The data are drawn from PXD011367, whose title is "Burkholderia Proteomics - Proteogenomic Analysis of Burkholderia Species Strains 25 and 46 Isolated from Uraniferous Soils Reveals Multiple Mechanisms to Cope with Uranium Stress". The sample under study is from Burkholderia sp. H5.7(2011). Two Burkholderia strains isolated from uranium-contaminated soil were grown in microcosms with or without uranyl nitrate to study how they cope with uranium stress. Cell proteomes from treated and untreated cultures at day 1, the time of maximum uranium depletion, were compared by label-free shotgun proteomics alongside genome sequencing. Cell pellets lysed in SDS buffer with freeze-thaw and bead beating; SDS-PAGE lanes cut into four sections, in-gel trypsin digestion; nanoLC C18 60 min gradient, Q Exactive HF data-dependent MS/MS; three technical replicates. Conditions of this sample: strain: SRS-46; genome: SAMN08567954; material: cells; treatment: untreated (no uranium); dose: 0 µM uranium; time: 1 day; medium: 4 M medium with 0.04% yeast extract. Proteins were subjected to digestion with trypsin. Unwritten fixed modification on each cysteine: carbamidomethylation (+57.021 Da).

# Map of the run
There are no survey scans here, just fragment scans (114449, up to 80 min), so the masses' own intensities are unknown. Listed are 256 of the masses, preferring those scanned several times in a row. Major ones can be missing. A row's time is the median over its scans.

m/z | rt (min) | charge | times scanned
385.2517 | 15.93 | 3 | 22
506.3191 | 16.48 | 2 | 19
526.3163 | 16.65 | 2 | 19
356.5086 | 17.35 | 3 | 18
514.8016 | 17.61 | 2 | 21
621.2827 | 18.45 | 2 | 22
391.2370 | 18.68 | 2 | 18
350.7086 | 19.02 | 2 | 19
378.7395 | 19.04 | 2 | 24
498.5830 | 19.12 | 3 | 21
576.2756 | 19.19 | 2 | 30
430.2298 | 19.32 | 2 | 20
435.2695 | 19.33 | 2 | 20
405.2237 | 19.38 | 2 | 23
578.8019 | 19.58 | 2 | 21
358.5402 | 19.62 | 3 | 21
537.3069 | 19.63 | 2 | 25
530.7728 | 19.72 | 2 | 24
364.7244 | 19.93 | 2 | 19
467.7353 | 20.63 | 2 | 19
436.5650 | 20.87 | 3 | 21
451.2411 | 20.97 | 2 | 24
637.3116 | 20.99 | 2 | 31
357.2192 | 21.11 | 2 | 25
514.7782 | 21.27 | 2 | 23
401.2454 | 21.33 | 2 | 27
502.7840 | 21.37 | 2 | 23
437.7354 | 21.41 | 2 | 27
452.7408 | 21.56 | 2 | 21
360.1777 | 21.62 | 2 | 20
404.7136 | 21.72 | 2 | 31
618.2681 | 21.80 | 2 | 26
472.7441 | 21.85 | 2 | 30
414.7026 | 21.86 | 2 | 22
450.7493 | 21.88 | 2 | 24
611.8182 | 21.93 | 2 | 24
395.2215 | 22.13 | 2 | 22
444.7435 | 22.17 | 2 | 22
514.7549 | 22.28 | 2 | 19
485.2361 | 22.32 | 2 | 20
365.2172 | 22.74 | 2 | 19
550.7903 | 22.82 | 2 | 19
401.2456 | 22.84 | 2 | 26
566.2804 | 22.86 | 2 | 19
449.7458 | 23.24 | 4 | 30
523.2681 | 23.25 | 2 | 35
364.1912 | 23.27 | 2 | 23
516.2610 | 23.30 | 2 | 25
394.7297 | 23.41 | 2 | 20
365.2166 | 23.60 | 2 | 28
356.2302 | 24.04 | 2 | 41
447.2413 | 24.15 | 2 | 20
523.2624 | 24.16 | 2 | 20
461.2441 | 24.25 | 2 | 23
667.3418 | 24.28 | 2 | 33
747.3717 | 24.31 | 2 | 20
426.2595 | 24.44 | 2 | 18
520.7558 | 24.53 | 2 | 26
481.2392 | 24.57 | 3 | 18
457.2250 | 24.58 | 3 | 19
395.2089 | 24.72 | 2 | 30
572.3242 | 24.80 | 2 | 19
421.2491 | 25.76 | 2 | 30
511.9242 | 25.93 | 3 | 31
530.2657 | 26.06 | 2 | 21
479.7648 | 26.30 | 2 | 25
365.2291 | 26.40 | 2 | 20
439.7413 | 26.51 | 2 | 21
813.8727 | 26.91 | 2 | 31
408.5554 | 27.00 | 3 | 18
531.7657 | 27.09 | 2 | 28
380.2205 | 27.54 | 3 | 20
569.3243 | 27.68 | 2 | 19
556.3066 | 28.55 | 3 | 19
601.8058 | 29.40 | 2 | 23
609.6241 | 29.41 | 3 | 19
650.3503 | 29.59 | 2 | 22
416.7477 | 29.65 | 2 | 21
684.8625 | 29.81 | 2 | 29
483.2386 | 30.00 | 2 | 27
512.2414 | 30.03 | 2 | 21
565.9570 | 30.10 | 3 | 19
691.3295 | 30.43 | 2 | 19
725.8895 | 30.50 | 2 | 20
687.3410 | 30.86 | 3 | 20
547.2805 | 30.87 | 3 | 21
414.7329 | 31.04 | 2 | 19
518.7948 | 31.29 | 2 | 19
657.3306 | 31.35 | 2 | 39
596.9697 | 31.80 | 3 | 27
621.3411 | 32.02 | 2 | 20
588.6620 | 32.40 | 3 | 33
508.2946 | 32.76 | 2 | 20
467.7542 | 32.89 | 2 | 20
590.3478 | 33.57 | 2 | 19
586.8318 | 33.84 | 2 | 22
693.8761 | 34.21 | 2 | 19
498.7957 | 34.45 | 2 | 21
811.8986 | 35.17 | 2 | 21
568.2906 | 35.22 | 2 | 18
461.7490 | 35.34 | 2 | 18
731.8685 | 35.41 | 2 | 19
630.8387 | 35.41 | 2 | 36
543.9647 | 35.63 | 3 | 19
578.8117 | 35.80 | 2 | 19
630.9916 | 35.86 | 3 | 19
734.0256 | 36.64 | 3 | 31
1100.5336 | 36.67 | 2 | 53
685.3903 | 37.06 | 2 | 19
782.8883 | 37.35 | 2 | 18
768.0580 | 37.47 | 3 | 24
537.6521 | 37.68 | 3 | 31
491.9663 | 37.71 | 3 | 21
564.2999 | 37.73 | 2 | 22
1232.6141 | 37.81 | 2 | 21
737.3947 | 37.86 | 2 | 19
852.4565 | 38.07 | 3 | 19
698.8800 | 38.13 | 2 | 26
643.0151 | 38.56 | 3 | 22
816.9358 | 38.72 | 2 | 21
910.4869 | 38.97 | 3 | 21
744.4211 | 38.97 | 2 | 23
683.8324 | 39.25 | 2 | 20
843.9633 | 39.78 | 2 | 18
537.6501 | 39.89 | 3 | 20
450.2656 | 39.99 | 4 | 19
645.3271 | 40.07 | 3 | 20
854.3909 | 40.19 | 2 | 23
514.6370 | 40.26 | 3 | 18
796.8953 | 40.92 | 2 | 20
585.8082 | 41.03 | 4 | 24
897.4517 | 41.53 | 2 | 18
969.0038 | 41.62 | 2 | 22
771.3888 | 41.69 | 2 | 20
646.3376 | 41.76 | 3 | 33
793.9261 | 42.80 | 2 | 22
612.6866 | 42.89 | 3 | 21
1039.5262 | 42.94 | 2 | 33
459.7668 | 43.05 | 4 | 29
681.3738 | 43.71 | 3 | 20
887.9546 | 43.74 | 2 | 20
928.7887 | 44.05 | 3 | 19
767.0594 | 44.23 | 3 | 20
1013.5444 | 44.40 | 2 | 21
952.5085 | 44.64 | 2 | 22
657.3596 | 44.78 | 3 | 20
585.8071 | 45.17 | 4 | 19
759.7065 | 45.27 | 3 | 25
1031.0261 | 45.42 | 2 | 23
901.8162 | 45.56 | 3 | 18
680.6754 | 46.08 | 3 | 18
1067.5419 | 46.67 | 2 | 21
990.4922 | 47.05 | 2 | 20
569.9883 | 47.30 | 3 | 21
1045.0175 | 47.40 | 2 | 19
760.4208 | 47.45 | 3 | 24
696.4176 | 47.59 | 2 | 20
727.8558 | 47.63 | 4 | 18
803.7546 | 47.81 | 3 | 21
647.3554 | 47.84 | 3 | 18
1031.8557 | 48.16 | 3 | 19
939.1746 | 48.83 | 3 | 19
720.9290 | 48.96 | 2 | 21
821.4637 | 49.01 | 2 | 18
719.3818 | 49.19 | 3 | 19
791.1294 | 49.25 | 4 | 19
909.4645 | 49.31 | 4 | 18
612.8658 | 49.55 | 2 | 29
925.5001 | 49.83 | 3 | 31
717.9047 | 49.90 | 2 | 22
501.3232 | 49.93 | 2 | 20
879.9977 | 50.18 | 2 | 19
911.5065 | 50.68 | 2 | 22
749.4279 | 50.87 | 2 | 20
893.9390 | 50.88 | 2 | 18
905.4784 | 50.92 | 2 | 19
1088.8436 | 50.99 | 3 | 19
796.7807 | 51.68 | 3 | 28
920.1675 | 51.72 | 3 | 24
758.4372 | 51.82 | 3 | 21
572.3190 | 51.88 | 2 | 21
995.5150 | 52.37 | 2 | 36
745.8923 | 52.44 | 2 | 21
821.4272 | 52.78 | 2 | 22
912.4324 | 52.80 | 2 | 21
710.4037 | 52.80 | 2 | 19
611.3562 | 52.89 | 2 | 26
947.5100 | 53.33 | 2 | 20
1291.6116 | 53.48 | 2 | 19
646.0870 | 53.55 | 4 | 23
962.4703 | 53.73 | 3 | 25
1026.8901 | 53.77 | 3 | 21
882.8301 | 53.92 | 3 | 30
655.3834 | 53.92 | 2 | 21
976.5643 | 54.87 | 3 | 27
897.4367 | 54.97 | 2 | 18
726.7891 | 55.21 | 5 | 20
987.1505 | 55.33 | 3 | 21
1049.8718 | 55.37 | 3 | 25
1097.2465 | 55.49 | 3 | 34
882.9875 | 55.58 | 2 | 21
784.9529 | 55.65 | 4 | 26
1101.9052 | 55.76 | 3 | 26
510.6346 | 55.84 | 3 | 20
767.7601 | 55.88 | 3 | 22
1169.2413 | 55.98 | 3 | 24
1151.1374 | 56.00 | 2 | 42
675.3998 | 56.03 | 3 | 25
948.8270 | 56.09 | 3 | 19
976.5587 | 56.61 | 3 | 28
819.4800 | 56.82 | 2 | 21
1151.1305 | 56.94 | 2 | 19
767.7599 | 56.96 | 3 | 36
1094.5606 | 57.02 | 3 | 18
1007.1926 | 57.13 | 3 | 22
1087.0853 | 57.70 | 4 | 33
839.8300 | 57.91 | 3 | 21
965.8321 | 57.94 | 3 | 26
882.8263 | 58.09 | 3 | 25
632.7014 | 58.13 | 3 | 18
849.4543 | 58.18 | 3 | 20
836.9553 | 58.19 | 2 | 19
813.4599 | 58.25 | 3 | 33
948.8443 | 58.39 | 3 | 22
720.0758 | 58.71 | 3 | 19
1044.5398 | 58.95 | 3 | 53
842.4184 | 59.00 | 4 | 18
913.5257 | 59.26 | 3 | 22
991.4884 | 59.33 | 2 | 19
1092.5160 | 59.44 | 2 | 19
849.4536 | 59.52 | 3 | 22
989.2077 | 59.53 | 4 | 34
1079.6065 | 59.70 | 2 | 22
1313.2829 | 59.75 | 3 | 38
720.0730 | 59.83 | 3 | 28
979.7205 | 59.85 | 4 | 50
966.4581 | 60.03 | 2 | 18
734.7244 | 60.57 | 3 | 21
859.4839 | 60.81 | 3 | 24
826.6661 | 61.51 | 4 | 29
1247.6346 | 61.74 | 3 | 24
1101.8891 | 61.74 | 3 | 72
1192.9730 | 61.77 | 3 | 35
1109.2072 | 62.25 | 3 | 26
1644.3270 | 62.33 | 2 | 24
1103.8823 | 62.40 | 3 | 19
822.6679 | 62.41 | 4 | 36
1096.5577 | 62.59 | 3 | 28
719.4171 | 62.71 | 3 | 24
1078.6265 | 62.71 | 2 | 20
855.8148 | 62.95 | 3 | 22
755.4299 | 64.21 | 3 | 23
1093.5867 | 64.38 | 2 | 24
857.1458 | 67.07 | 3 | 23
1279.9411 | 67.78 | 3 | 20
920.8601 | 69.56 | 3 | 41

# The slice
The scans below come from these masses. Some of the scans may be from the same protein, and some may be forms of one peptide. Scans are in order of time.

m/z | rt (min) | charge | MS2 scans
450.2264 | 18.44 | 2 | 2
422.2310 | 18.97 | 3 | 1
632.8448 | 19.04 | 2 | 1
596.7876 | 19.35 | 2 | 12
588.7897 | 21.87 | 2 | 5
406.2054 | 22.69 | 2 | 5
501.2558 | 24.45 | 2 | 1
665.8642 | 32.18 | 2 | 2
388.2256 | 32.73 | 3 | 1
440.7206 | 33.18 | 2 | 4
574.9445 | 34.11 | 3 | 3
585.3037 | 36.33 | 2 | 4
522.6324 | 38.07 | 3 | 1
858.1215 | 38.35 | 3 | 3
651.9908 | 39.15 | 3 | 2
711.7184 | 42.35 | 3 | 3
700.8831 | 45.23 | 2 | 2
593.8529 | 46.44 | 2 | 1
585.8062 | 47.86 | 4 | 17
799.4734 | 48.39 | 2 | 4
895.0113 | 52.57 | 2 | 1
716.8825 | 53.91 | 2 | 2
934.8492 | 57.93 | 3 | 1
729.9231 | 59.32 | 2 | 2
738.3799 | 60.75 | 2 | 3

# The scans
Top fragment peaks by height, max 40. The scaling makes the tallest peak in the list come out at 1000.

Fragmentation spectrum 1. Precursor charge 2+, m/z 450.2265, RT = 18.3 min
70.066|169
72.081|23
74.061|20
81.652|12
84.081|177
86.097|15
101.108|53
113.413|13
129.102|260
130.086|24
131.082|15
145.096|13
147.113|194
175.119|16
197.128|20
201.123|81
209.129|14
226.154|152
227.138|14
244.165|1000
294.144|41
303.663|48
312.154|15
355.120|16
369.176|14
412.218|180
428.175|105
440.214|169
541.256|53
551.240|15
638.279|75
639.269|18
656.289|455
Fragment assignments: 147.113 [y1], 244.165 [y2], 412.218 [b5], 541.256 [b6], 656.289 [b7], 129.102 [y1-18], 130.086 [y1-17], 227.138 [y2-17], 638.279 [b7-18], 226.154 [a3], 197.128 [int. PV], 70.066 [immonium P], 72.081 [immonium V], 74.061 [immonium T], 84.081 [immonium K-17], 101.108 [immonium K]
Likeliest peptide: GPVGTEDPK
P(correct): 0.30
From: POTRA domain-containing protein (WS90_17795, A0A104APE1, Burkholderia cepacia), if the peptide is right

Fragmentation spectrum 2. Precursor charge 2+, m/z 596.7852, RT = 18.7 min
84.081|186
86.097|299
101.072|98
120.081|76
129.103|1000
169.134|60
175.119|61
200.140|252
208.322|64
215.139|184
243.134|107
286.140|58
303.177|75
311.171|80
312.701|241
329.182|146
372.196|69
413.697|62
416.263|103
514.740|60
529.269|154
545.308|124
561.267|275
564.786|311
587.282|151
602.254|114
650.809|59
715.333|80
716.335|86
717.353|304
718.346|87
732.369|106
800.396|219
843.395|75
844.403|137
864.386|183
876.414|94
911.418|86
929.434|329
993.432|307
Fragment assignments: 303.177 [y3], 416.263 [y4], 545.308 [y5], 717.353 [y7], 864.386 [y8], 993.432 [y9], 561.267 [y10^2], 200.140 [b2], 329.182 [b3], 800.396 [y8-64], 929.434 [y9-64], 529.269 [y10-64^2], 311.171 [b3-18], 564.786 [precursor-64^2], 84.081 [immonium K-17], 86.097 [immonium L/I]
Likeliest peptide: AKEM(+15.99)GDELGRA
P(correct): 0.99
From: a variant or close relative of Pyrroline-5-carboxylate reductase (proC, A0A124L8H0, Burkholderia ubonensis)

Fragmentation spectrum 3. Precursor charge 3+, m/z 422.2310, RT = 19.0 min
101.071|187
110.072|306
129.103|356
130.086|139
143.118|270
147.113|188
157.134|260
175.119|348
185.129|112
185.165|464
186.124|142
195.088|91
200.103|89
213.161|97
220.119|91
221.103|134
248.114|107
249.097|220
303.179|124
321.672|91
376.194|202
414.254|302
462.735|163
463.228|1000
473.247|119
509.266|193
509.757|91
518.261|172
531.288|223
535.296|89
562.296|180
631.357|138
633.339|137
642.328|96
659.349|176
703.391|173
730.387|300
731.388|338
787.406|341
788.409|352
Fragment assignments: 175.119 [y1], 376.194 [y3], 463.228 [y4], 562.296 [y5], 633.339 [y6], 730.387 [y7], 787.406 [y8], 462.735 [y9^2], 213.161 [b2], 535.296 [b5], 703.391 [b7], 185.165 [a2], 195.088 [int. HG], 101.071 [immonium Q], 110.072 [immonium H]
Likeliest peptide: LVQHGPAVSSNR
P(correct): 0.99
From: DEAD-box ATP-dependent RNA helicase RhpA (DM43_2057, A0AA88Z4B9, Burkholderia cepacia)

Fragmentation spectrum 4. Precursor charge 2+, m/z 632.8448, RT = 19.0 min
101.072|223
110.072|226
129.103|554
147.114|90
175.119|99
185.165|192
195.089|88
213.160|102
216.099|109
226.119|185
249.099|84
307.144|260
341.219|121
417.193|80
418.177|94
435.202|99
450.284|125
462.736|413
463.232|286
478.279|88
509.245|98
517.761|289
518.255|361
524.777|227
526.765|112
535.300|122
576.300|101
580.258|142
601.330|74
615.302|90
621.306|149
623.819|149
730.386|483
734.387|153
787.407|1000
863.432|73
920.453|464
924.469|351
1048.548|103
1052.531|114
The same neutral mass as scan 3, in a different charge state and at about the same time. Recurring here: that scan's b2, b5, y1, y7, y8 and y9^2.
Fragment assignments: 175.119 [y1], 730.386 [y7], 787.407 [y8], 924.469 [y9], 462.736 [y9^2], 1052.531 [y10], 526.765 [y10^2], 576.300 [y11^2], 213.160 [b2], 341.219 [b3], 478.279 [b4], 535.300 [b5], 517.761 [y10-18^2], 518.255 [y10-17^2], 185.165 [a2], 450.284 [a4], 195.089 [int. HG], 226.119 [int. GPA], 101.072 [immonium Q], 110.072 [immonium H]
Likeliest peptide: LVQHGPAVSSNR
P(correct): 0.99
From: DEAD-box ATP-dependent RNA helicase RhpA (DM43_2057, A0AA88Z4B9, Burkholderia cepacia)
Probably co-isolated: TNKGELSVQCK (2+), giving 147.114 [y1], 216.099 [b2], 307.144 [y2], 435.202 [y3], 621.306 [y5], 734.387 [y6], 863.432 [y7], 920.453 [y8], 1048.548 [y9]

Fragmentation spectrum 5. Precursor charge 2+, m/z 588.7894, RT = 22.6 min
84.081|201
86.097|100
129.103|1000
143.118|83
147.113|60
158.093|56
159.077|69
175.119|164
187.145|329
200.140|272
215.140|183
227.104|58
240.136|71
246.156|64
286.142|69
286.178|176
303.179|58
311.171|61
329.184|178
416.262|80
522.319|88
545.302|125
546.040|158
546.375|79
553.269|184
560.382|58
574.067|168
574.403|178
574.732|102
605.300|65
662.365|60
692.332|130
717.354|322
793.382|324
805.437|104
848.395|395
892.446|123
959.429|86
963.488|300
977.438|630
Against scan 2, this peptide measures about 15.99 Da lighter. Recurring here: scan 2's b2, b3, y3, y4, y5 and y7. Shifted by that mass, divided by the ion's charge: scan 2's y8 to 848.395, y9 to 977.438, y10^2 to 553.269.
Fragment assignments: 246.156 [y2], 303.179 [y3], 416.262 [y4], 545.302 [y5], 717.354 [y7], 848.395 [y8], 977.438 [y9], 553.269 [y10^2], 200.140 [b2], 329.184 [b3], 959.429 [y9-18], 311.171 [b3-18], 84.081 [immonium K-17], 86.097 [immonium L/I]
Likeliest peptide: AKEMGDELGRA
P(correct): 0.99
From: a variant or close relative of Pyrroline-5-carboxylate reductase (proC, A0A124L8H0, Burkholderia ubonensis)

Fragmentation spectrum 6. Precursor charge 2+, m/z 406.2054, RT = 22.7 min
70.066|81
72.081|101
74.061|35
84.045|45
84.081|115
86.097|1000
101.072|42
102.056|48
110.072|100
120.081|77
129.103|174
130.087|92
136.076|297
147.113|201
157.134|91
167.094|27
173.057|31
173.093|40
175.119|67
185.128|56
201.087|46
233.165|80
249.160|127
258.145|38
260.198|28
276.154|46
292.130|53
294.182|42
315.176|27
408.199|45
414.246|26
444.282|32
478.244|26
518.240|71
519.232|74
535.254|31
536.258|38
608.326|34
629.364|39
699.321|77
Fragment assignments: -
Likeliest peptide: no reliable match

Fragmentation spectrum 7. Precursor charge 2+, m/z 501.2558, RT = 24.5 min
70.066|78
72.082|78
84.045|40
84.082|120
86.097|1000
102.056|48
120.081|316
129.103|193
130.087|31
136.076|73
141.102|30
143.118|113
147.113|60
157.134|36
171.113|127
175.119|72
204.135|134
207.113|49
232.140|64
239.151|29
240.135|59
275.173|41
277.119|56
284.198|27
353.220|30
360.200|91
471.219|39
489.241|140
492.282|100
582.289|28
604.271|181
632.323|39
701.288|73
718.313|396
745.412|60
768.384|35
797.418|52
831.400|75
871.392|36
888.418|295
Fragment assignments: 175.119 [y1], 232.140 [y2], 360.200 [y3], 489.241 [y4], 604.271 [y5], 718.313 [y6], 831.400 [y7], 888.418 [y8], 171.113 [b2], 284.198 [b3], 701.288 [y6-17], 871.392 [y8-17], 143.118 [a2], 84.045 [immonium E-18], 86.097 [immonium L/I], 102.056 [immonium E]
Likeliest peptide: LGLNDEQGR
P(correct): 0.99
From: Pyrroline-5-carboxylate reductase (proC, A0A124L8H0, Burkholderia ubonensis)

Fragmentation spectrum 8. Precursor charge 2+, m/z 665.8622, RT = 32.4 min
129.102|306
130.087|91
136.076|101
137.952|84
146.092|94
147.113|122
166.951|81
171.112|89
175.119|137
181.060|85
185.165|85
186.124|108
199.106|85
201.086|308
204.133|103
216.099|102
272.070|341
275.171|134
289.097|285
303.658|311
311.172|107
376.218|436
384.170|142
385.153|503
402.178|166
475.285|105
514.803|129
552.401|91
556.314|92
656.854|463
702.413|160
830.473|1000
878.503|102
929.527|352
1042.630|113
Fragment assignments: 147.113 [y1], 204.133 [y2], 275.171 [y3], 376.218 [y4], 475.285 [y5], 702.413 [y8], 830.473 [y10], 929.527 [y11], 1042.630 [y12], 289.097 [b2], 402.178 [b3], 129.102 [y1-18], 130.087 [y1-17], 186.124 [y2-18], 272.070 [b2-17], 384.170 [b3-18], 385.153 [b3-17], 656.854 [precursor-18^2], 171.112 [int. AV]
Likeliest peptide: QCLVGAGAVVTAGK
P(correct): 0.99
From: Gamma carbonic anhydrase family protein (WT26_26400, A0A1B4PZT4, Burkholderia cepacia)

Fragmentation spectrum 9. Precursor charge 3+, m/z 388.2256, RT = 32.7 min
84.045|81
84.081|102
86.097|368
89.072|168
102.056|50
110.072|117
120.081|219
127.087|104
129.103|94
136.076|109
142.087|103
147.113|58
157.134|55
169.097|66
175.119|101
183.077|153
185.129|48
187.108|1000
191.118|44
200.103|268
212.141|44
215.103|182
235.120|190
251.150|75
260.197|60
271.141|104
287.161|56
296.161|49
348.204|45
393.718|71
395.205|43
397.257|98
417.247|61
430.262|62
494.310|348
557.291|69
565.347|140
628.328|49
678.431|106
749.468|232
Fragment assignments: 147.113 [y1], 260.197 [y2], 397.257 [y3], 494.310 [y4], 565.347 [y5], 678.431 [y6], 749.468 [y7], 215.103 [b2], 129.103 [y1-18], 187.108 [a2], 157.134 [int. AL-28], 169.097 [int. AP], 185.129 [int. AL], 200.103 [int. AQ], 235.120 [int. PH], 251.150 [int. HL], 271.141 [int. AQA], 348.204 [int. PHL], 84.045 [immonium Q-17], 84.081 [immonium K-17], 86.097 [immonium L/I], 110.072 [immonium H]
Likeliest peptide: DVAQALAPHLK
P(correct): 0.99
From: Pyrroline-5-carboxylate reductase (proC, A0A124L8H0, Burkholderia ubonensis)

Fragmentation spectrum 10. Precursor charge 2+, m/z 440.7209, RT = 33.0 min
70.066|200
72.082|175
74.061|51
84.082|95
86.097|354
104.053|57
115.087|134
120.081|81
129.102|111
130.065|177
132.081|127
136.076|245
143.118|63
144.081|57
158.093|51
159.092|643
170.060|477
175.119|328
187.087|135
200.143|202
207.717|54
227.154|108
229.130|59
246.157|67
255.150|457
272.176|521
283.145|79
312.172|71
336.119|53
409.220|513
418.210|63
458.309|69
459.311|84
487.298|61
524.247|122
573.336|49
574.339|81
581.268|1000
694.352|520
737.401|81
Fragment assignments: 175.119 [y1], 246.157 [y2], 409.220 [y3], 524.247 [y4], 581.268 [y5], 694.352 [y6], 158.093 [y1-17], 229.130 [y2-17], 272.176 [a2], 336.119 [int. GDY], 86.097 [immonium L/I], 136.076 [immonium Y], 159.092 [immonium W]
Likeliest peptide: WLGDYAR
P(correct): 0.99
From: Pyrroline-5-carboxylate reductase (proC, A0A124L8H0, Burkholderia ubonensis)

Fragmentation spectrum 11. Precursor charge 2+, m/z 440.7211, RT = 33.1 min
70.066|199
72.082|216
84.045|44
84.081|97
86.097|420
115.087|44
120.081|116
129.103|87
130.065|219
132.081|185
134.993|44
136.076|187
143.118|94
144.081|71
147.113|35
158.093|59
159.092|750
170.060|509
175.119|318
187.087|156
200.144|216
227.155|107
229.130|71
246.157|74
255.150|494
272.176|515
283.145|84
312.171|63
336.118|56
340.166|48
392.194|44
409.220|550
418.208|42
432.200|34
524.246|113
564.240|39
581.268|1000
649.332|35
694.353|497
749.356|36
The same precursor as scan 10 and at about the same time. The peaks in common include scan 10's y1, y2, y3, y4, y5 and y6.
Fragment assignments: 175.119 [y1], 246.157 [y2], 409.220 [y3], 524.246 [y4], 581.268 [y5], 694.353 [y6], 158.093 [y1-17], 229.130 [y2-17], 392.194 [y3-17], 564.240 [y5-17], 272.176 [a2], 336.118 [int. GDY], 86.097 [immonium L/I], 136.076 [immonium Y], 159.092 [immonium W]
Likeliest peptide: WLGDYAR
P(correct): 0.99
From: Pyrroline-5-carboxylate reductase (proC, A0A124L8H0, Burkholderia ubonensis)

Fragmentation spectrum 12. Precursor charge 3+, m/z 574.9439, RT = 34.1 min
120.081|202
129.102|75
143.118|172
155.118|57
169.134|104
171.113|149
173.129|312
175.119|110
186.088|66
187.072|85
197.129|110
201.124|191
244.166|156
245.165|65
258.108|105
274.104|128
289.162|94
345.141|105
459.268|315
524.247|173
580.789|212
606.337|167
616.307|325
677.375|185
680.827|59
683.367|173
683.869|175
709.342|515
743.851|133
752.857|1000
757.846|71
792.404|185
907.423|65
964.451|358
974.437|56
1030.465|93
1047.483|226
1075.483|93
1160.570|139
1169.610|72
Fragment assignments: 175.119 [y1], 1047.483 [y8], 524.247 [y8^2], 1160.570 [y9], 580.789 [y9^2], 616.307 [y10^2], 186.088 [b3], 1030.465 [y8-17]
Likeliest peptide: AGGAYAAIDPRYPDER with an M+1 precursor
P(correct): 0.75
From: Carrier domain-containing protein (WJ68_05660, A0ABD4E672, Burkholderia ubonensis), if the peptide is right

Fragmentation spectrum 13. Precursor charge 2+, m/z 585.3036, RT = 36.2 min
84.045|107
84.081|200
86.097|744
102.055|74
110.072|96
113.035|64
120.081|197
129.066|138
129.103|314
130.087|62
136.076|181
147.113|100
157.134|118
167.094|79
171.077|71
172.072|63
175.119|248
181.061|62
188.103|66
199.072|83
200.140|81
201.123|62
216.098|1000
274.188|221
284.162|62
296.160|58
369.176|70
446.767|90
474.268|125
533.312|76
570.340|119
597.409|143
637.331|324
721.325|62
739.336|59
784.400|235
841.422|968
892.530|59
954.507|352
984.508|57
Fragment assignments: 175.119 [y1], 274.188 [y2], 474.268 [y4], 637.331 [y5], 784.400 [y6], 841.422 [y7], 954.507 [y8], 216.098 [b2], 199.072 [b2-17], 369.176 [b4-17], 188.103 [a2], 84.045 [immonium E-18], 86.097 [immonium L/I], 102.055 [immonium E], 120.081 [immonium F], 136.076 [immonium Y]
Likeliest peptide: TNIGFYAEVR
P(correct): 0.99
From: Gamma carbonic anhydrase family protein (WT26_26400, A0A1B4PZT4, Burkholderia cepacia)

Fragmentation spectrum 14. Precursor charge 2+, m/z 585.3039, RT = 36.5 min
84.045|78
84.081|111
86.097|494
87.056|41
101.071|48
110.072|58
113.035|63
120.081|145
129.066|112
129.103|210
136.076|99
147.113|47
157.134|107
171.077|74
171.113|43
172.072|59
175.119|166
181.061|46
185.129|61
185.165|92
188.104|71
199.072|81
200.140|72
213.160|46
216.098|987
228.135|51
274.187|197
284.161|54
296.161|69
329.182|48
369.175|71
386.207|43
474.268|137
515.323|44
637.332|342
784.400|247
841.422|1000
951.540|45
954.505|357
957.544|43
The same precursor as scan 13 and at about the same time. The peaks in common include scan 13's b2, y1, y2, y4, y5, y6, y7 and y8.
Fragment assignments: 175.119 [y1], 274.187 [y2], 474.268 [y4], 637.332 [y5], 784.400 [y6], 841.422 [y7], 954.505 [y8], 216.098 [b2], 329.182 [b3], 386.207 [b4], 199.072 [b2-17], 369.175 [b4-17], 188.104 [a2], 171.113 [int. IG], 200.140 [int. NI-28], 228.135 [int. NI], 84.045 [immonium E-18], 86.097 [immonium L/I], 87.056 [immonium N], 120.081 [immonium F], 136.076 [immonium Y]
Likeliest peptide: TNIGFYAEVR
P(correct): 0.99
From: Gamma carbonic anhydrase family protein (WT26_26400, A0A1B4PZT4, Burkholderia cepacia)

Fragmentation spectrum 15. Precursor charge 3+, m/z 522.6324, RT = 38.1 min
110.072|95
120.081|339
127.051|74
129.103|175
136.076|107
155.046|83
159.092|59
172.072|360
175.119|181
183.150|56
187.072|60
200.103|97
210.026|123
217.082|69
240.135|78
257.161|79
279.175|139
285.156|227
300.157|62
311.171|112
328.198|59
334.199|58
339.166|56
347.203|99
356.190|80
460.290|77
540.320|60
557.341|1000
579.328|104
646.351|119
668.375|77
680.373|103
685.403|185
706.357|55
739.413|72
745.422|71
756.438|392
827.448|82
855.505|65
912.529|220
Fragment assignments: 175.119 [y1], 347.203 [y3], 460.290 [y4], 557.341 [y5], 279.175 [y5^2], 685.403 [y6], 756.438 [y7], 855.505 [y8], 912.529 [y9], 172.072 [b2], 285.156 [b3], 356.190 [b4], 540.320 [y5-17], 668.375 [y6-17], 334.199 [y6-18^2], 739.413 [y7-17], 155.046 [b2-17], 339.166 [b4-17], 257.161 [a3], 328.198 [a4], 200.103 [int. AQ]
Likeliest peptide: GNLAAGGLGVAQPLTAR
P(correct): 0.99
From: Glutathione synthetase (gshB, A0A104AWR4, Burkholderia cepacia)

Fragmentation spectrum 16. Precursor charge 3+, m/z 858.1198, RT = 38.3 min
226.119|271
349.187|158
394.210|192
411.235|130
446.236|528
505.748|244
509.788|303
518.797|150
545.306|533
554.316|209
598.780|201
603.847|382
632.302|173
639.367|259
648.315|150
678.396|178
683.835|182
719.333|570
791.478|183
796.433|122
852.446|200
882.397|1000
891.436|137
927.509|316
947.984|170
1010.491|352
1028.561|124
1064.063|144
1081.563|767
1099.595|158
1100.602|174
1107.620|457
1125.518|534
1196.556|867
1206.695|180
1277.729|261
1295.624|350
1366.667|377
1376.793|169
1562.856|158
Fragment assignments: -
Likeliest peptide: unknown

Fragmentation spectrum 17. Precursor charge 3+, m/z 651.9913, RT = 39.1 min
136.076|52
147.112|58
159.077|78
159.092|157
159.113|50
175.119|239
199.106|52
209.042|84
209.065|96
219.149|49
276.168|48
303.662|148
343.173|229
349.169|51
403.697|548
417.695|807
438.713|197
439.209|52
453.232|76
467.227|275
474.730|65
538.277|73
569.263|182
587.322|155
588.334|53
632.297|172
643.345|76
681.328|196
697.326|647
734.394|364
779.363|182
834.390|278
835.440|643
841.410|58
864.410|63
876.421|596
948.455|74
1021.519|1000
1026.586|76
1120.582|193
Fragment assignments: 175.119 [y1], 587.322 [y5], 734.394 [y6], 835.440 [y7], 1021.519 [y8], 1120.582 [y9], 343.173 [b3], 569.263 [b5], 697.326 [b6], 349.169 [b6^2], 834.390 [b7], 417.695 [b7^2], 467.227 [b8^2], 159.092 [immonium W]
Likeliest peptide: ARDPEQHVWTFGQQVR
P(correct): 0.99
From: Glyoxalase (WT26_28055, A0A1B4Q0Q6, Burkholderia cepacia)

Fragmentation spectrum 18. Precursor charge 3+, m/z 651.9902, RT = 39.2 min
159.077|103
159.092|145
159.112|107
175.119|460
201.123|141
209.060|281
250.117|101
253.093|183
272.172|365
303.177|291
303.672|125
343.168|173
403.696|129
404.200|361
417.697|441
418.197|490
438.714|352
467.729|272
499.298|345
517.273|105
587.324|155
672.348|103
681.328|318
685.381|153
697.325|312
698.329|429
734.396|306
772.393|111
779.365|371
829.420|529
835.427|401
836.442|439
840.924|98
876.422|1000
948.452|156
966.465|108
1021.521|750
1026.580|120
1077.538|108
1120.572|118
The same precursor as scan 17 and at about the same time. The peaks in common include that scan's b6, b7^2, y1, y5, y6, y7, y8 and y9.
Fragment assignments: 175.119 [y1], 587.324 [y5], 734.396 [y6], 835.427 [y7], 1021.521 [y8], 1120.572 [y9], 343.168 [b3], 697.325 [b6], 417.697 [b7^2], 159.092 [immonium W]
Likeliest peptide: ARDPEQHVWTFGQQVR
P(correct): 0.90
From: Glyoxalase (WT26_28055, A0A1B4Q0Q6, Burkholderia cepacia)

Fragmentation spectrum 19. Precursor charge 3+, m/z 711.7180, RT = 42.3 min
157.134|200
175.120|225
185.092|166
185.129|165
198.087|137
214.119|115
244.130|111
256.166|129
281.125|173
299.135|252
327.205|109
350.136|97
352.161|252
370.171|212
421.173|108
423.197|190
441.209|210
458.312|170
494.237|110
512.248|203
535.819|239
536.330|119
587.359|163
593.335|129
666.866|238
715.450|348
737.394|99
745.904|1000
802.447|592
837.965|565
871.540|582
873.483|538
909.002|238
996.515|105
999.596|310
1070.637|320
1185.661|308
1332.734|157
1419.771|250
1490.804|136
Fragment assignments: 175.120 [y1], 458.312 [y4], 587.359 [y5], 715.450 [y6], 871.540 [y8], 999.596 [y9], 1070.637 [y10], 535.819 [y10^2], 1185.661 [y11], 593.335 [y11^2], 1332.734 [y12], 666.866 [y12^2], 1419.771 [y13], 1490.804 [y14], 745.904 [y14^2], 802.447 [y15^2], 837.965 [y16^2], 873.483 [y17^2], 909.002 [y18^2], 737.394 [y14-17^2], 198.087 [b3-18], 299.135 [b4-18], 370.171 [b5-18], 441.209 [b6-18], 512.248 [b7-18], 157.134 [int. AL-28], 185.129 [int. AL], 214.119 [int. AAA], 244.130 [int. TAA], 256.166 [int. AAL], 327.205 [int. AAAL], 350.136 [int. SFD], 421.173 [int. ASFD]
Likeliest peptide: GGTTAAALASFDAQGVKEAIVR
P(correct): 0.99
From: Pyrroline-5-carboxylate reductase (proC, A0A124L8H0, Burkholderia ubonensis)

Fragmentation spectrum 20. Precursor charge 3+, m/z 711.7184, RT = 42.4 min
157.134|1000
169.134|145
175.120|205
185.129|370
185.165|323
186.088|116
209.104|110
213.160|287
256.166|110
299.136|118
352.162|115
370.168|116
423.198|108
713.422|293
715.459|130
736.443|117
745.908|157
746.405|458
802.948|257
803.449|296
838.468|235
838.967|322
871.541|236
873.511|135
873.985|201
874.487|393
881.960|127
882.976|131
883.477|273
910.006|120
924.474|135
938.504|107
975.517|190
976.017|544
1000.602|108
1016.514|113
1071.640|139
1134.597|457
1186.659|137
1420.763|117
The same precursor as scan 19 and at about the same time. Recurring here: that scan's y1, y6, y8 and y14^2.
Fragment assignments: 175.120 [y1], 715.459 [y6], 871.541 [y8], 745.908 [y14^2], 299.136 [b4-18], 370.168 [b5-18]
Likeliest peptide: GGTTAAALASFDAQGVKEAIVR
P(correct): 0.60
From: Pyrroline-5-carboxylate reductase (proC, A0A124L8H0, Burkholderia ubonensis), if the peptide is right

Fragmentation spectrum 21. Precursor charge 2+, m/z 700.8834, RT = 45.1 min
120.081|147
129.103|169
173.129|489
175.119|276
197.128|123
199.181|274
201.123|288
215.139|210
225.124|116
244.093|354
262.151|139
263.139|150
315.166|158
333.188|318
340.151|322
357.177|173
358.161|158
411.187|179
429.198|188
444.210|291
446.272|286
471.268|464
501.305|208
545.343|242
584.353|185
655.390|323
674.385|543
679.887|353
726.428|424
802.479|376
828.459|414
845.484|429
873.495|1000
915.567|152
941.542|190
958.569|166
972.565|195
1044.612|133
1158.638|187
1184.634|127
Fragment assignments: 175.119 [y1], 471.268 [y4], 584.353 [y5], 655.390 [y6], 726.428 [y7], 873.495 [y8], 972.565 [y9], 1158.638 [y11], 358.161 [b3], 429.198 [b4], 225.124 [b2-18], 340.151 [b3-18], 411.187 [b4-18], 215.139 [a2], 120.081 [immonium F]
Likeliest peptide: ELDAVFAALPAQR
P(correct): 0.99
From: a variant or close relative of DEAD-box ATP-dependent RNA helicase RhpA (DM43_2057, A0AA88Z4B9, Burkholderia cepacia)

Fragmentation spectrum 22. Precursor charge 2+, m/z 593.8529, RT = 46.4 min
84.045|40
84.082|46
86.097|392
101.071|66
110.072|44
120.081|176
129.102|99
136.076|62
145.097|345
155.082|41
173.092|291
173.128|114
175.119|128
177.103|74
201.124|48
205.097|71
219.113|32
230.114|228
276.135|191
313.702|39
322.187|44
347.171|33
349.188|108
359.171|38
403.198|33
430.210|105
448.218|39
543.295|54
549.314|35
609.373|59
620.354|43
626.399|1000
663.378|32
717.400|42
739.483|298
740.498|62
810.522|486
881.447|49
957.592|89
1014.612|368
Fragment assignments: 175.119 [y1], 626.399 [y5], 313.702 [y5^2], 739.483 [y6], 810.522 [y7], 957.592 [y8], 1014.612 [y9], 173.092 [b2], 230.114 [b3], 448.218 [b5], 609.373 [y5-17], 155.082 [b2-18], 359.171 [b4-18], 430.210 [b5-18], 543.295 [b6-18], 145.097 [a2], 177.103 [int. GF-28], 205.097 [int. GF], 219.113 [int. FA], 276.135 [int. AGF], 347.171 [int. AGFA], 84.045 [immonium Q-17], 86.097 [immonium L/I], 101.071 [immonium Q], 120.081 [immonium F]
Likeliest peptide: TAGFALPLLQR
P(correct): 0.99
From: DEAD-box ATP-dependent RNA helicase RhpA (DM43_2057, A0AA88Z4B9, Burkholderia cepacia)

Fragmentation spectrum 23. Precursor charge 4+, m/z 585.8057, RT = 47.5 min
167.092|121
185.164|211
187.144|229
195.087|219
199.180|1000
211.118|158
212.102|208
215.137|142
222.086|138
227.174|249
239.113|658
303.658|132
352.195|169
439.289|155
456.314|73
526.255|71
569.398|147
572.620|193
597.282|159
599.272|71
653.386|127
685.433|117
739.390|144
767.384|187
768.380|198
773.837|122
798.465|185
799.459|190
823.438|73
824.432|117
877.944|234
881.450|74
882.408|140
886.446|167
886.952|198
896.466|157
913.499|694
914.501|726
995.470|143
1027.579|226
Fragment assignments: -
Likeliest peptide: not identified

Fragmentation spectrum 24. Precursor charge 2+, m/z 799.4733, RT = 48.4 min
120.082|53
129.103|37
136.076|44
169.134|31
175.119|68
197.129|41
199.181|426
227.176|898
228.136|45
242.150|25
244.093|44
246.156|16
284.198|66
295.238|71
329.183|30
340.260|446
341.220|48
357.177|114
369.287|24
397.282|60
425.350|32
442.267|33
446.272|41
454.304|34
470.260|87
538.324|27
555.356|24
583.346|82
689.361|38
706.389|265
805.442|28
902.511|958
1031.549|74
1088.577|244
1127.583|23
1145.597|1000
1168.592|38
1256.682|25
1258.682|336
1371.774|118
Fragment assignments: 175.119 [y1], 246.156 [y2], 446.272 [y4], 706.389 [y6], 902.511 [y8], 1031.549 [y9], 1088.577 [y10], 1145.597 [y11], 1258.682 [y12], 1371.774 [y13], 227.176 [b2], 340.260 [b3], 689.361 [y6-17], 1127.583 [y11-18], 199.181 [a2], 169.134 [int. PV-28], 197.129 [int. PV], 228.136 [int. IGG], 244.093 [int. GGE], 284.198 [int. LIG], 341.220 [int. LIGG], 357.177 [int. IGGE], 397.282 [int. LLIG], 136.076 [immonium Y]
Likeliest peptide: ILLIGGEPVPYSLAR
P(correct): 0.99
From: Glutathione synthetase (gshB, A0A104AWR4, Burkholderia cepacia)

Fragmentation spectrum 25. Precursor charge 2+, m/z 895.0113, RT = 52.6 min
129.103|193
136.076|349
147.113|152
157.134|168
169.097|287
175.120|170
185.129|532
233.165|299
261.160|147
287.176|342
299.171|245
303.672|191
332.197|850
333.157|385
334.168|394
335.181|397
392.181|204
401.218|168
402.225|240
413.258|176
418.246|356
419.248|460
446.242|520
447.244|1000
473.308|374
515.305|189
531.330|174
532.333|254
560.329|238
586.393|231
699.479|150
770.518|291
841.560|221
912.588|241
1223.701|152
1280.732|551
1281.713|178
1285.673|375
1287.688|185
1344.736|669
Fragment assignments: 147.113 [y1], 473.308 [y5], 586.393 [y6], 699.479 [y7], 770.518 [y8], 841.560 [y9], 912.588 [y10], 1344.736 [y15], 185.129 [b2], 332.197 [b3], 129.103 [y1-18], 1280.732 [y15-64], 157.134 [a2]
Likeliest peptide: IAFIGGGNM(+15.99)AAALIGGLVK
P(correct): 0.99
From: Pyrroline-5-carboxylate reductase (proC, A0A124L8H0, Burkholderia ubonensis)

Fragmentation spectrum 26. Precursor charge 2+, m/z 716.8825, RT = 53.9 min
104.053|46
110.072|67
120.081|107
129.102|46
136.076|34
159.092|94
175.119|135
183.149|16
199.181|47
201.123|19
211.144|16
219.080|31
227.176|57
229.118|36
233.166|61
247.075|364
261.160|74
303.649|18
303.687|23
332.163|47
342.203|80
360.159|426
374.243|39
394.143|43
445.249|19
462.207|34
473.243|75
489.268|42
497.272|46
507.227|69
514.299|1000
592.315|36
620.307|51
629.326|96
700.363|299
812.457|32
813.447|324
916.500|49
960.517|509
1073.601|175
Fragment assignments: 175.119 [y1], 514.299 [y4], 629.326 [y5], 700.363 [y6], 813.447 [y7], 960.517 [y8], 1073.601 [y9], 247.075 [b2], 360.159 [b3], 473.243 [b4], 620.307 [b5], 497.272 [y4-17], 219.080 [a2], 332.163 [a3], 445.249 [a4], 592.315 [a5], 183.149 [int. PL-28], 199.181 [int. IL-28], 201.123 [int. DI-28], 211.144 [int. PL], 227.176 [int. IL], 229.118 [int. DI], 233.166 [int. LF-28], 261.160 [int. LF], 342.203 [int. DIL], 374.243 [int. ILF], 489.268 [int. DILF], 104.053 [immonium M], 120.081 [immonium F]
Likeliest peptide: MDILFIADPLER
P(correct): 0.99
From: Glutathione synthetase (gshB, A0A104AWR4, Burkholderia cepacia)

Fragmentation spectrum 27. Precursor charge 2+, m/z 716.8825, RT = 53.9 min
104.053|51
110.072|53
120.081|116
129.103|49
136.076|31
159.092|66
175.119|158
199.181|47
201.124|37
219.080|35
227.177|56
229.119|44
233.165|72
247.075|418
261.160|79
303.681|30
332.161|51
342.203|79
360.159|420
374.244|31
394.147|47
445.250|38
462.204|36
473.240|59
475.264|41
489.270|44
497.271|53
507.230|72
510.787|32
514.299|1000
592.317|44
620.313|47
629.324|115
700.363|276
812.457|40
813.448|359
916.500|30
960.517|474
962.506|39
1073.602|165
Same precursor as scan 26 and at about the same time. Recurring here: scan 26's b5, y1, y4, y5, y6, y7, y8 and y9.
Fragment assignments: 175.119 [y1], 514.299 [y4], 629.324 [y5], 700.363 [y6], 813.448 [y7], 960.517 [y8], 1073.602 [y9], 247.075 [b2], 360.159 [b3], 473.240 [b4], 620.313 [b5], 497.271 [y4-17], 219.080 [a2], 332.161 [a3], 445.250 [a4], 592.317 [a5], 199.181 [int. IL-28], 201.124 [int. DI-28], 227.177 [int. IL], 229.119 [int. DI], 233.165 [int. LF-28], 261.160 [int. LF], 342.203 [int. DIL], 374.244 [int. ILF], 489.270 [int. DILF], 104.053 [immonium M], 120.081 [immonium F]
Likeliest peptide: MDILFIADPLER
P(correct): 0.99
From: Glutathione synthetase (gshB, A0A104AWR4, Burkholderia cepacia)

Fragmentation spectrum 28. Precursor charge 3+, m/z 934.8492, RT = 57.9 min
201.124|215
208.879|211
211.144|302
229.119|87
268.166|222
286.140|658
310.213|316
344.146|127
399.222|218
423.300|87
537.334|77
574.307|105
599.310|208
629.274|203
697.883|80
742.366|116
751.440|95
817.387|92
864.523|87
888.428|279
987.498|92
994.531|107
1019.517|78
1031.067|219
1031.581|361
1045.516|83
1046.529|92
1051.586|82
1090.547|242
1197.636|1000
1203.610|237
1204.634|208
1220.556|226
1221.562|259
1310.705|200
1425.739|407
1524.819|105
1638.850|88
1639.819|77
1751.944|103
Fragment assignments: 574.307 [y4], 817.387 [y6], 888.428 [y7], 987.498 [y8], 1197.636 [y10], 1310.705 [y11], 1425.739 [y12], 1524.819 [y13], 1638.850 [y14], 1751.944 [y15], 1031.067 [y18^2], 286.140 [b3], 399.222 [b4], 629.274 [b6], 742.366 [b7], 1051.586 [b10], 201.124 [int. LD-28], 211.144 [int. LP], 229.119 [int. LD], 310.213 [int. PLV], 344.146 [int. DID], 537.334 [int. PLVIN]
Likeliest peptide: GLDIDDLPLVINVDLPIVAQDYVHR
P(correct): 0.99
From: DEAD-box ATP-dependent RNA helicase RhpA (DM43_2057, A0AA88Z4B9, Burkholderia cepacia)

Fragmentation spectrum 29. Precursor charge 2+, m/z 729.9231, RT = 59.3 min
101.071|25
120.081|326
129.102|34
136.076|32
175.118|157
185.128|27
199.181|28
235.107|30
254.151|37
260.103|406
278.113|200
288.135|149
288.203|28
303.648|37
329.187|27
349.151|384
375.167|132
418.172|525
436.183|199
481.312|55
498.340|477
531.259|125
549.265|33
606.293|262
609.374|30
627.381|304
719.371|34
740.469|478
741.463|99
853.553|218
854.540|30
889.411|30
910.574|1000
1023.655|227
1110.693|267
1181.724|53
Fragment assignments: 175.118 [y1], 288.203 [y2], 498.340 [y4], 627.381 [y5], 740.469 [y6], 853.553 [y7], 910.574 [y8], 1023.655 [y9], 1110.693 [y10], 1181.724 [y11], 278.113 [b2], 349.151 [b3], 436.183 [b4], 549.265 [b5], 606.293 [b6], 719.371 [b7], 481.312 [y4-17], 609.374 [y5-18], 260.103 [b2-18], 418.172 [b4-18], 531.259 [b5-18], 120.081 [immonium F]
Likeliest peptide: (+43.01)-SFASLGLIEPLLR
P(correct): 0.90
From: DEAD-box ATP-dependent RNA helicase RhpA (DM43_2057, A0AA88Z4B9, Burkholderia cepacia)

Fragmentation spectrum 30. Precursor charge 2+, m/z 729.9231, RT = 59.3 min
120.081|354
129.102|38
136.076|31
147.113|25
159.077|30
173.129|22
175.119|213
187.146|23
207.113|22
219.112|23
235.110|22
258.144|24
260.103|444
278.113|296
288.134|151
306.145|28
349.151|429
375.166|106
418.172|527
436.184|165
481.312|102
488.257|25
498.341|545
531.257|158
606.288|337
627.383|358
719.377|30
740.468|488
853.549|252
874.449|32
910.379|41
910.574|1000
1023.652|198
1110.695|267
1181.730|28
Same precursor as scan 29 and at about the same time. The peaks in common include that scan's y4, y5, y6, y7, y8, y9, y10 and y11.
Fragment assignments: 175.119 [y1], 498.341 [y4], 627.383 [y5], 740.468 [y6], 853.549 [y7], 910.574 [y8], 1023.652 [y9], 1110.695 [y10], 1181.730 [y11], 278.113 [b2], 349.151 [b3], 436.184 [b4], 606.288 [b6], 719.377 [b7], 481.312 [y4-17], 260.103 [b2-18], 418.172 [b4-18], 531.257 [b5-18], 159.077 [int. AS], 219.112 [int. FA], 258.144 [int. SLG], 288.134 [int. FAS-18], 306.145 [int. FAS], 120.081 [immonium F]
Likeliest peptide: (+43.01)-SFASLGLIEPLLR
P(correct): 0.90
From: DEAD-box ATP-dependent RNA helicase RhpA (DM43_2057, A0AA88Z4B9, Burkholderia cepacia)

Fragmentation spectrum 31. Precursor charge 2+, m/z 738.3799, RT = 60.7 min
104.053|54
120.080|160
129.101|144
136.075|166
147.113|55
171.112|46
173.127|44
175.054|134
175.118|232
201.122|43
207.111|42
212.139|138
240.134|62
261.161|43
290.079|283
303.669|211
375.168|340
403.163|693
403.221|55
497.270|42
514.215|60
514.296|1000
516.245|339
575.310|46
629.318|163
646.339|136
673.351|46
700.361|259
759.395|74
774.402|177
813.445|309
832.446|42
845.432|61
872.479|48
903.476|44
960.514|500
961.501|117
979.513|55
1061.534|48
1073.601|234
Compared with scan 26, this peptide measures about 42.99 Da heavier. Shared peaks include scan 26's y1, y4, y5, y6, y7, y8 and y9. Shifted by that mass: that scan's b2 to 290.079, b3 to 403.163, b4 to 516.245.
Fragment assignments: 175.118 [y1], 514.296 [y4], 629.318 [y5], 700.361 [y6], 813.445 [y7], 960.514 [y8], 1073.601 [y9], 175.054 [b1], 290.079 [b2], 403.163 [b3], 516.245 [b4], 497.270 [y4-17], 375.168 [a3], 261.161 [int. LF], 104.053 [immonium M], 120.080 [immonium F]
Likeliest peptide: (+43.01)-MDILFIADPLER
P(correct): 0.90
From: Glutathione synthetase (gshB, A0A104AWR4, Burkholderia cepacia)

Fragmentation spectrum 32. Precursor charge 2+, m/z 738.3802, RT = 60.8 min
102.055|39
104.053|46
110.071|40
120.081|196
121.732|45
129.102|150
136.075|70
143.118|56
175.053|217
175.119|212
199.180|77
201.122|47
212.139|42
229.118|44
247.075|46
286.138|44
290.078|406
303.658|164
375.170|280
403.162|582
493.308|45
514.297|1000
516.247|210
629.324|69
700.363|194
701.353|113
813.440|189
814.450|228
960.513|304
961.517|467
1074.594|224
Same precursor as scan 31 and at about the same time. The peaks in common include scan 31's b3, b4, y1, y4, y5, y6, y7 and y8.
Fragment assignments: 175.119 [y1], 514.297 [y4], 629.324 [y5], 700.363 [y6], 813.440 [y7], 960.513 [y8], 175.053 [b1], 290.078 [b2], 403.162 [b3], 516.247 [b4], 375.170 [a3], 201.122 [int. DI-28], 229.118 [int. DI], 102.055 [immonium E], 104.053 [immonium M], 120.081 [immonium F]
Likeliest peptide: (+43.01)-MDILFIADPLER
P(correct): 0.90
From: Glutathione synthetase (gshB, A0A104AWR4, Burkholderia cepacia)

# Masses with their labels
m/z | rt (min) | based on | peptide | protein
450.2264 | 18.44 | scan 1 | GPVGTEDPK (only a guess) | POTRA domain-containing protein (A0A104APE1), if the peptide is right
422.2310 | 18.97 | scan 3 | LVQHGPAVSSNR | DEAD-box ATP-dependent RNA helicase RhpA (A0AA88Z4B9)
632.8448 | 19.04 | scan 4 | LVQHGPAVSSNR | DEAD-box ATP-dependent RNA helicase RhpA (A0AA88Z4B9)
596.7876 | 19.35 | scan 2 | AKEM(+15.99)GDELGRA | a variant or close relative of proC
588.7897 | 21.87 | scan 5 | AKEMGDELGRA | a variant or close relative of proC
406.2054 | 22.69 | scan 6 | unknown | -
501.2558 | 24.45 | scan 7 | LGLNDEQGR | proC
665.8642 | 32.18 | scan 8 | QCLVGAGAVVTAGK | Gamma carbonic anhydrase family protein (A0A1B4PZT4)
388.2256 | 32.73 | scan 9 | DVAQALAPHLK | proC
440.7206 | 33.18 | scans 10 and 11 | WLGDYAR | proC
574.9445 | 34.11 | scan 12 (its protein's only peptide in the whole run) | AGGAYAAIDPRYPDER with an M+1 precursor (uncertain) | Carrier domain-containing protein (A0ABD4E672), if the peptide is right (rests on one peptide)
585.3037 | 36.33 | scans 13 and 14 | TNIGFYAEVR | Gamma carbonic anhydrase family protein (A0A1B4PZT4)
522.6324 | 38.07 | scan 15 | GNLAAGGLGVAQPLTAR | gshB
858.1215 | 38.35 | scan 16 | unknown | -
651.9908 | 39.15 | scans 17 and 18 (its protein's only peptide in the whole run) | ARDPEQHVWTFGQQVR | Glyoxalase (A0A1B4Q0Q6) (rests on one peptide)
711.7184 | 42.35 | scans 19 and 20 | GGTTAAALASFDAQGVKEAIVR | proC
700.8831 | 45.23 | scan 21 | ELDAVFAALPAQR | a variant or close relative of DEAD-box ATP-dependent RNA helicase RhpA (A0AA88Z4B9)
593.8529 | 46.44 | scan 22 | TAGFALPLLQR | DEAD-box ATP-dependent RNA helicase RhpA (A0AA88Z4B9)
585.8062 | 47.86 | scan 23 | unknown | -
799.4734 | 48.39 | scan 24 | ILLIGGEPVPYSLAR | gshB
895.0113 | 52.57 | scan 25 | IAFIGGGNM(+15.99)AAALIGGLVK | proC
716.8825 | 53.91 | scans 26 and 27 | MDILFIADPLER | gshB
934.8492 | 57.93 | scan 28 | GLDIDDLPLVINVDLPIVAQDYVHR | DEAD-box ATP-dependent RNA helicase RhpA (A0AA88Z4B9)
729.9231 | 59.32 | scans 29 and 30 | (+43.01)-SFASLGLIEPLLR | DEAD-box ATP-dependent RNA helicase RhpA (A0AA88Z4B9)
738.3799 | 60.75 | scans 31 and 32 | (+43.01)-MDILFIADPLER | gshB

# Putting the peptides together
- Scans 2, 5, 7, 9, 10, 11, 19 and 25: 6 peptides of Pyrroline-5-carboxylate reductase (proC, A0A124L8H0, Burkholderia ubonensis) or of its close relatives. Scan 20 may belong here too.
- Scans 3, 4, 21, 22, 28, 29 and 30: 5 peptides of DEAD-box ATP-dependent RNA helicase RhpA (DM43_2057, A0AA88Z4B9, Burkholderia cepacia) or of its close relatives.
- Scans 8, 13 and 14: 2 peptides of Gamma carbonic anhydrase family protein (WT26_26400, A0A1B4PZT4, Burkholderia cepacia). These scans cover residues 112-125 and 154-163 of its 177 residues.
- Scans 15, 24, 26, 27, 31 and 32: 3 peptides of Glutathione synthetase (gshB, A0A104AWR4, Burkholderia cepacia). These scans cover residues 1-12, 215-229 and 238-254 of its 318 residues.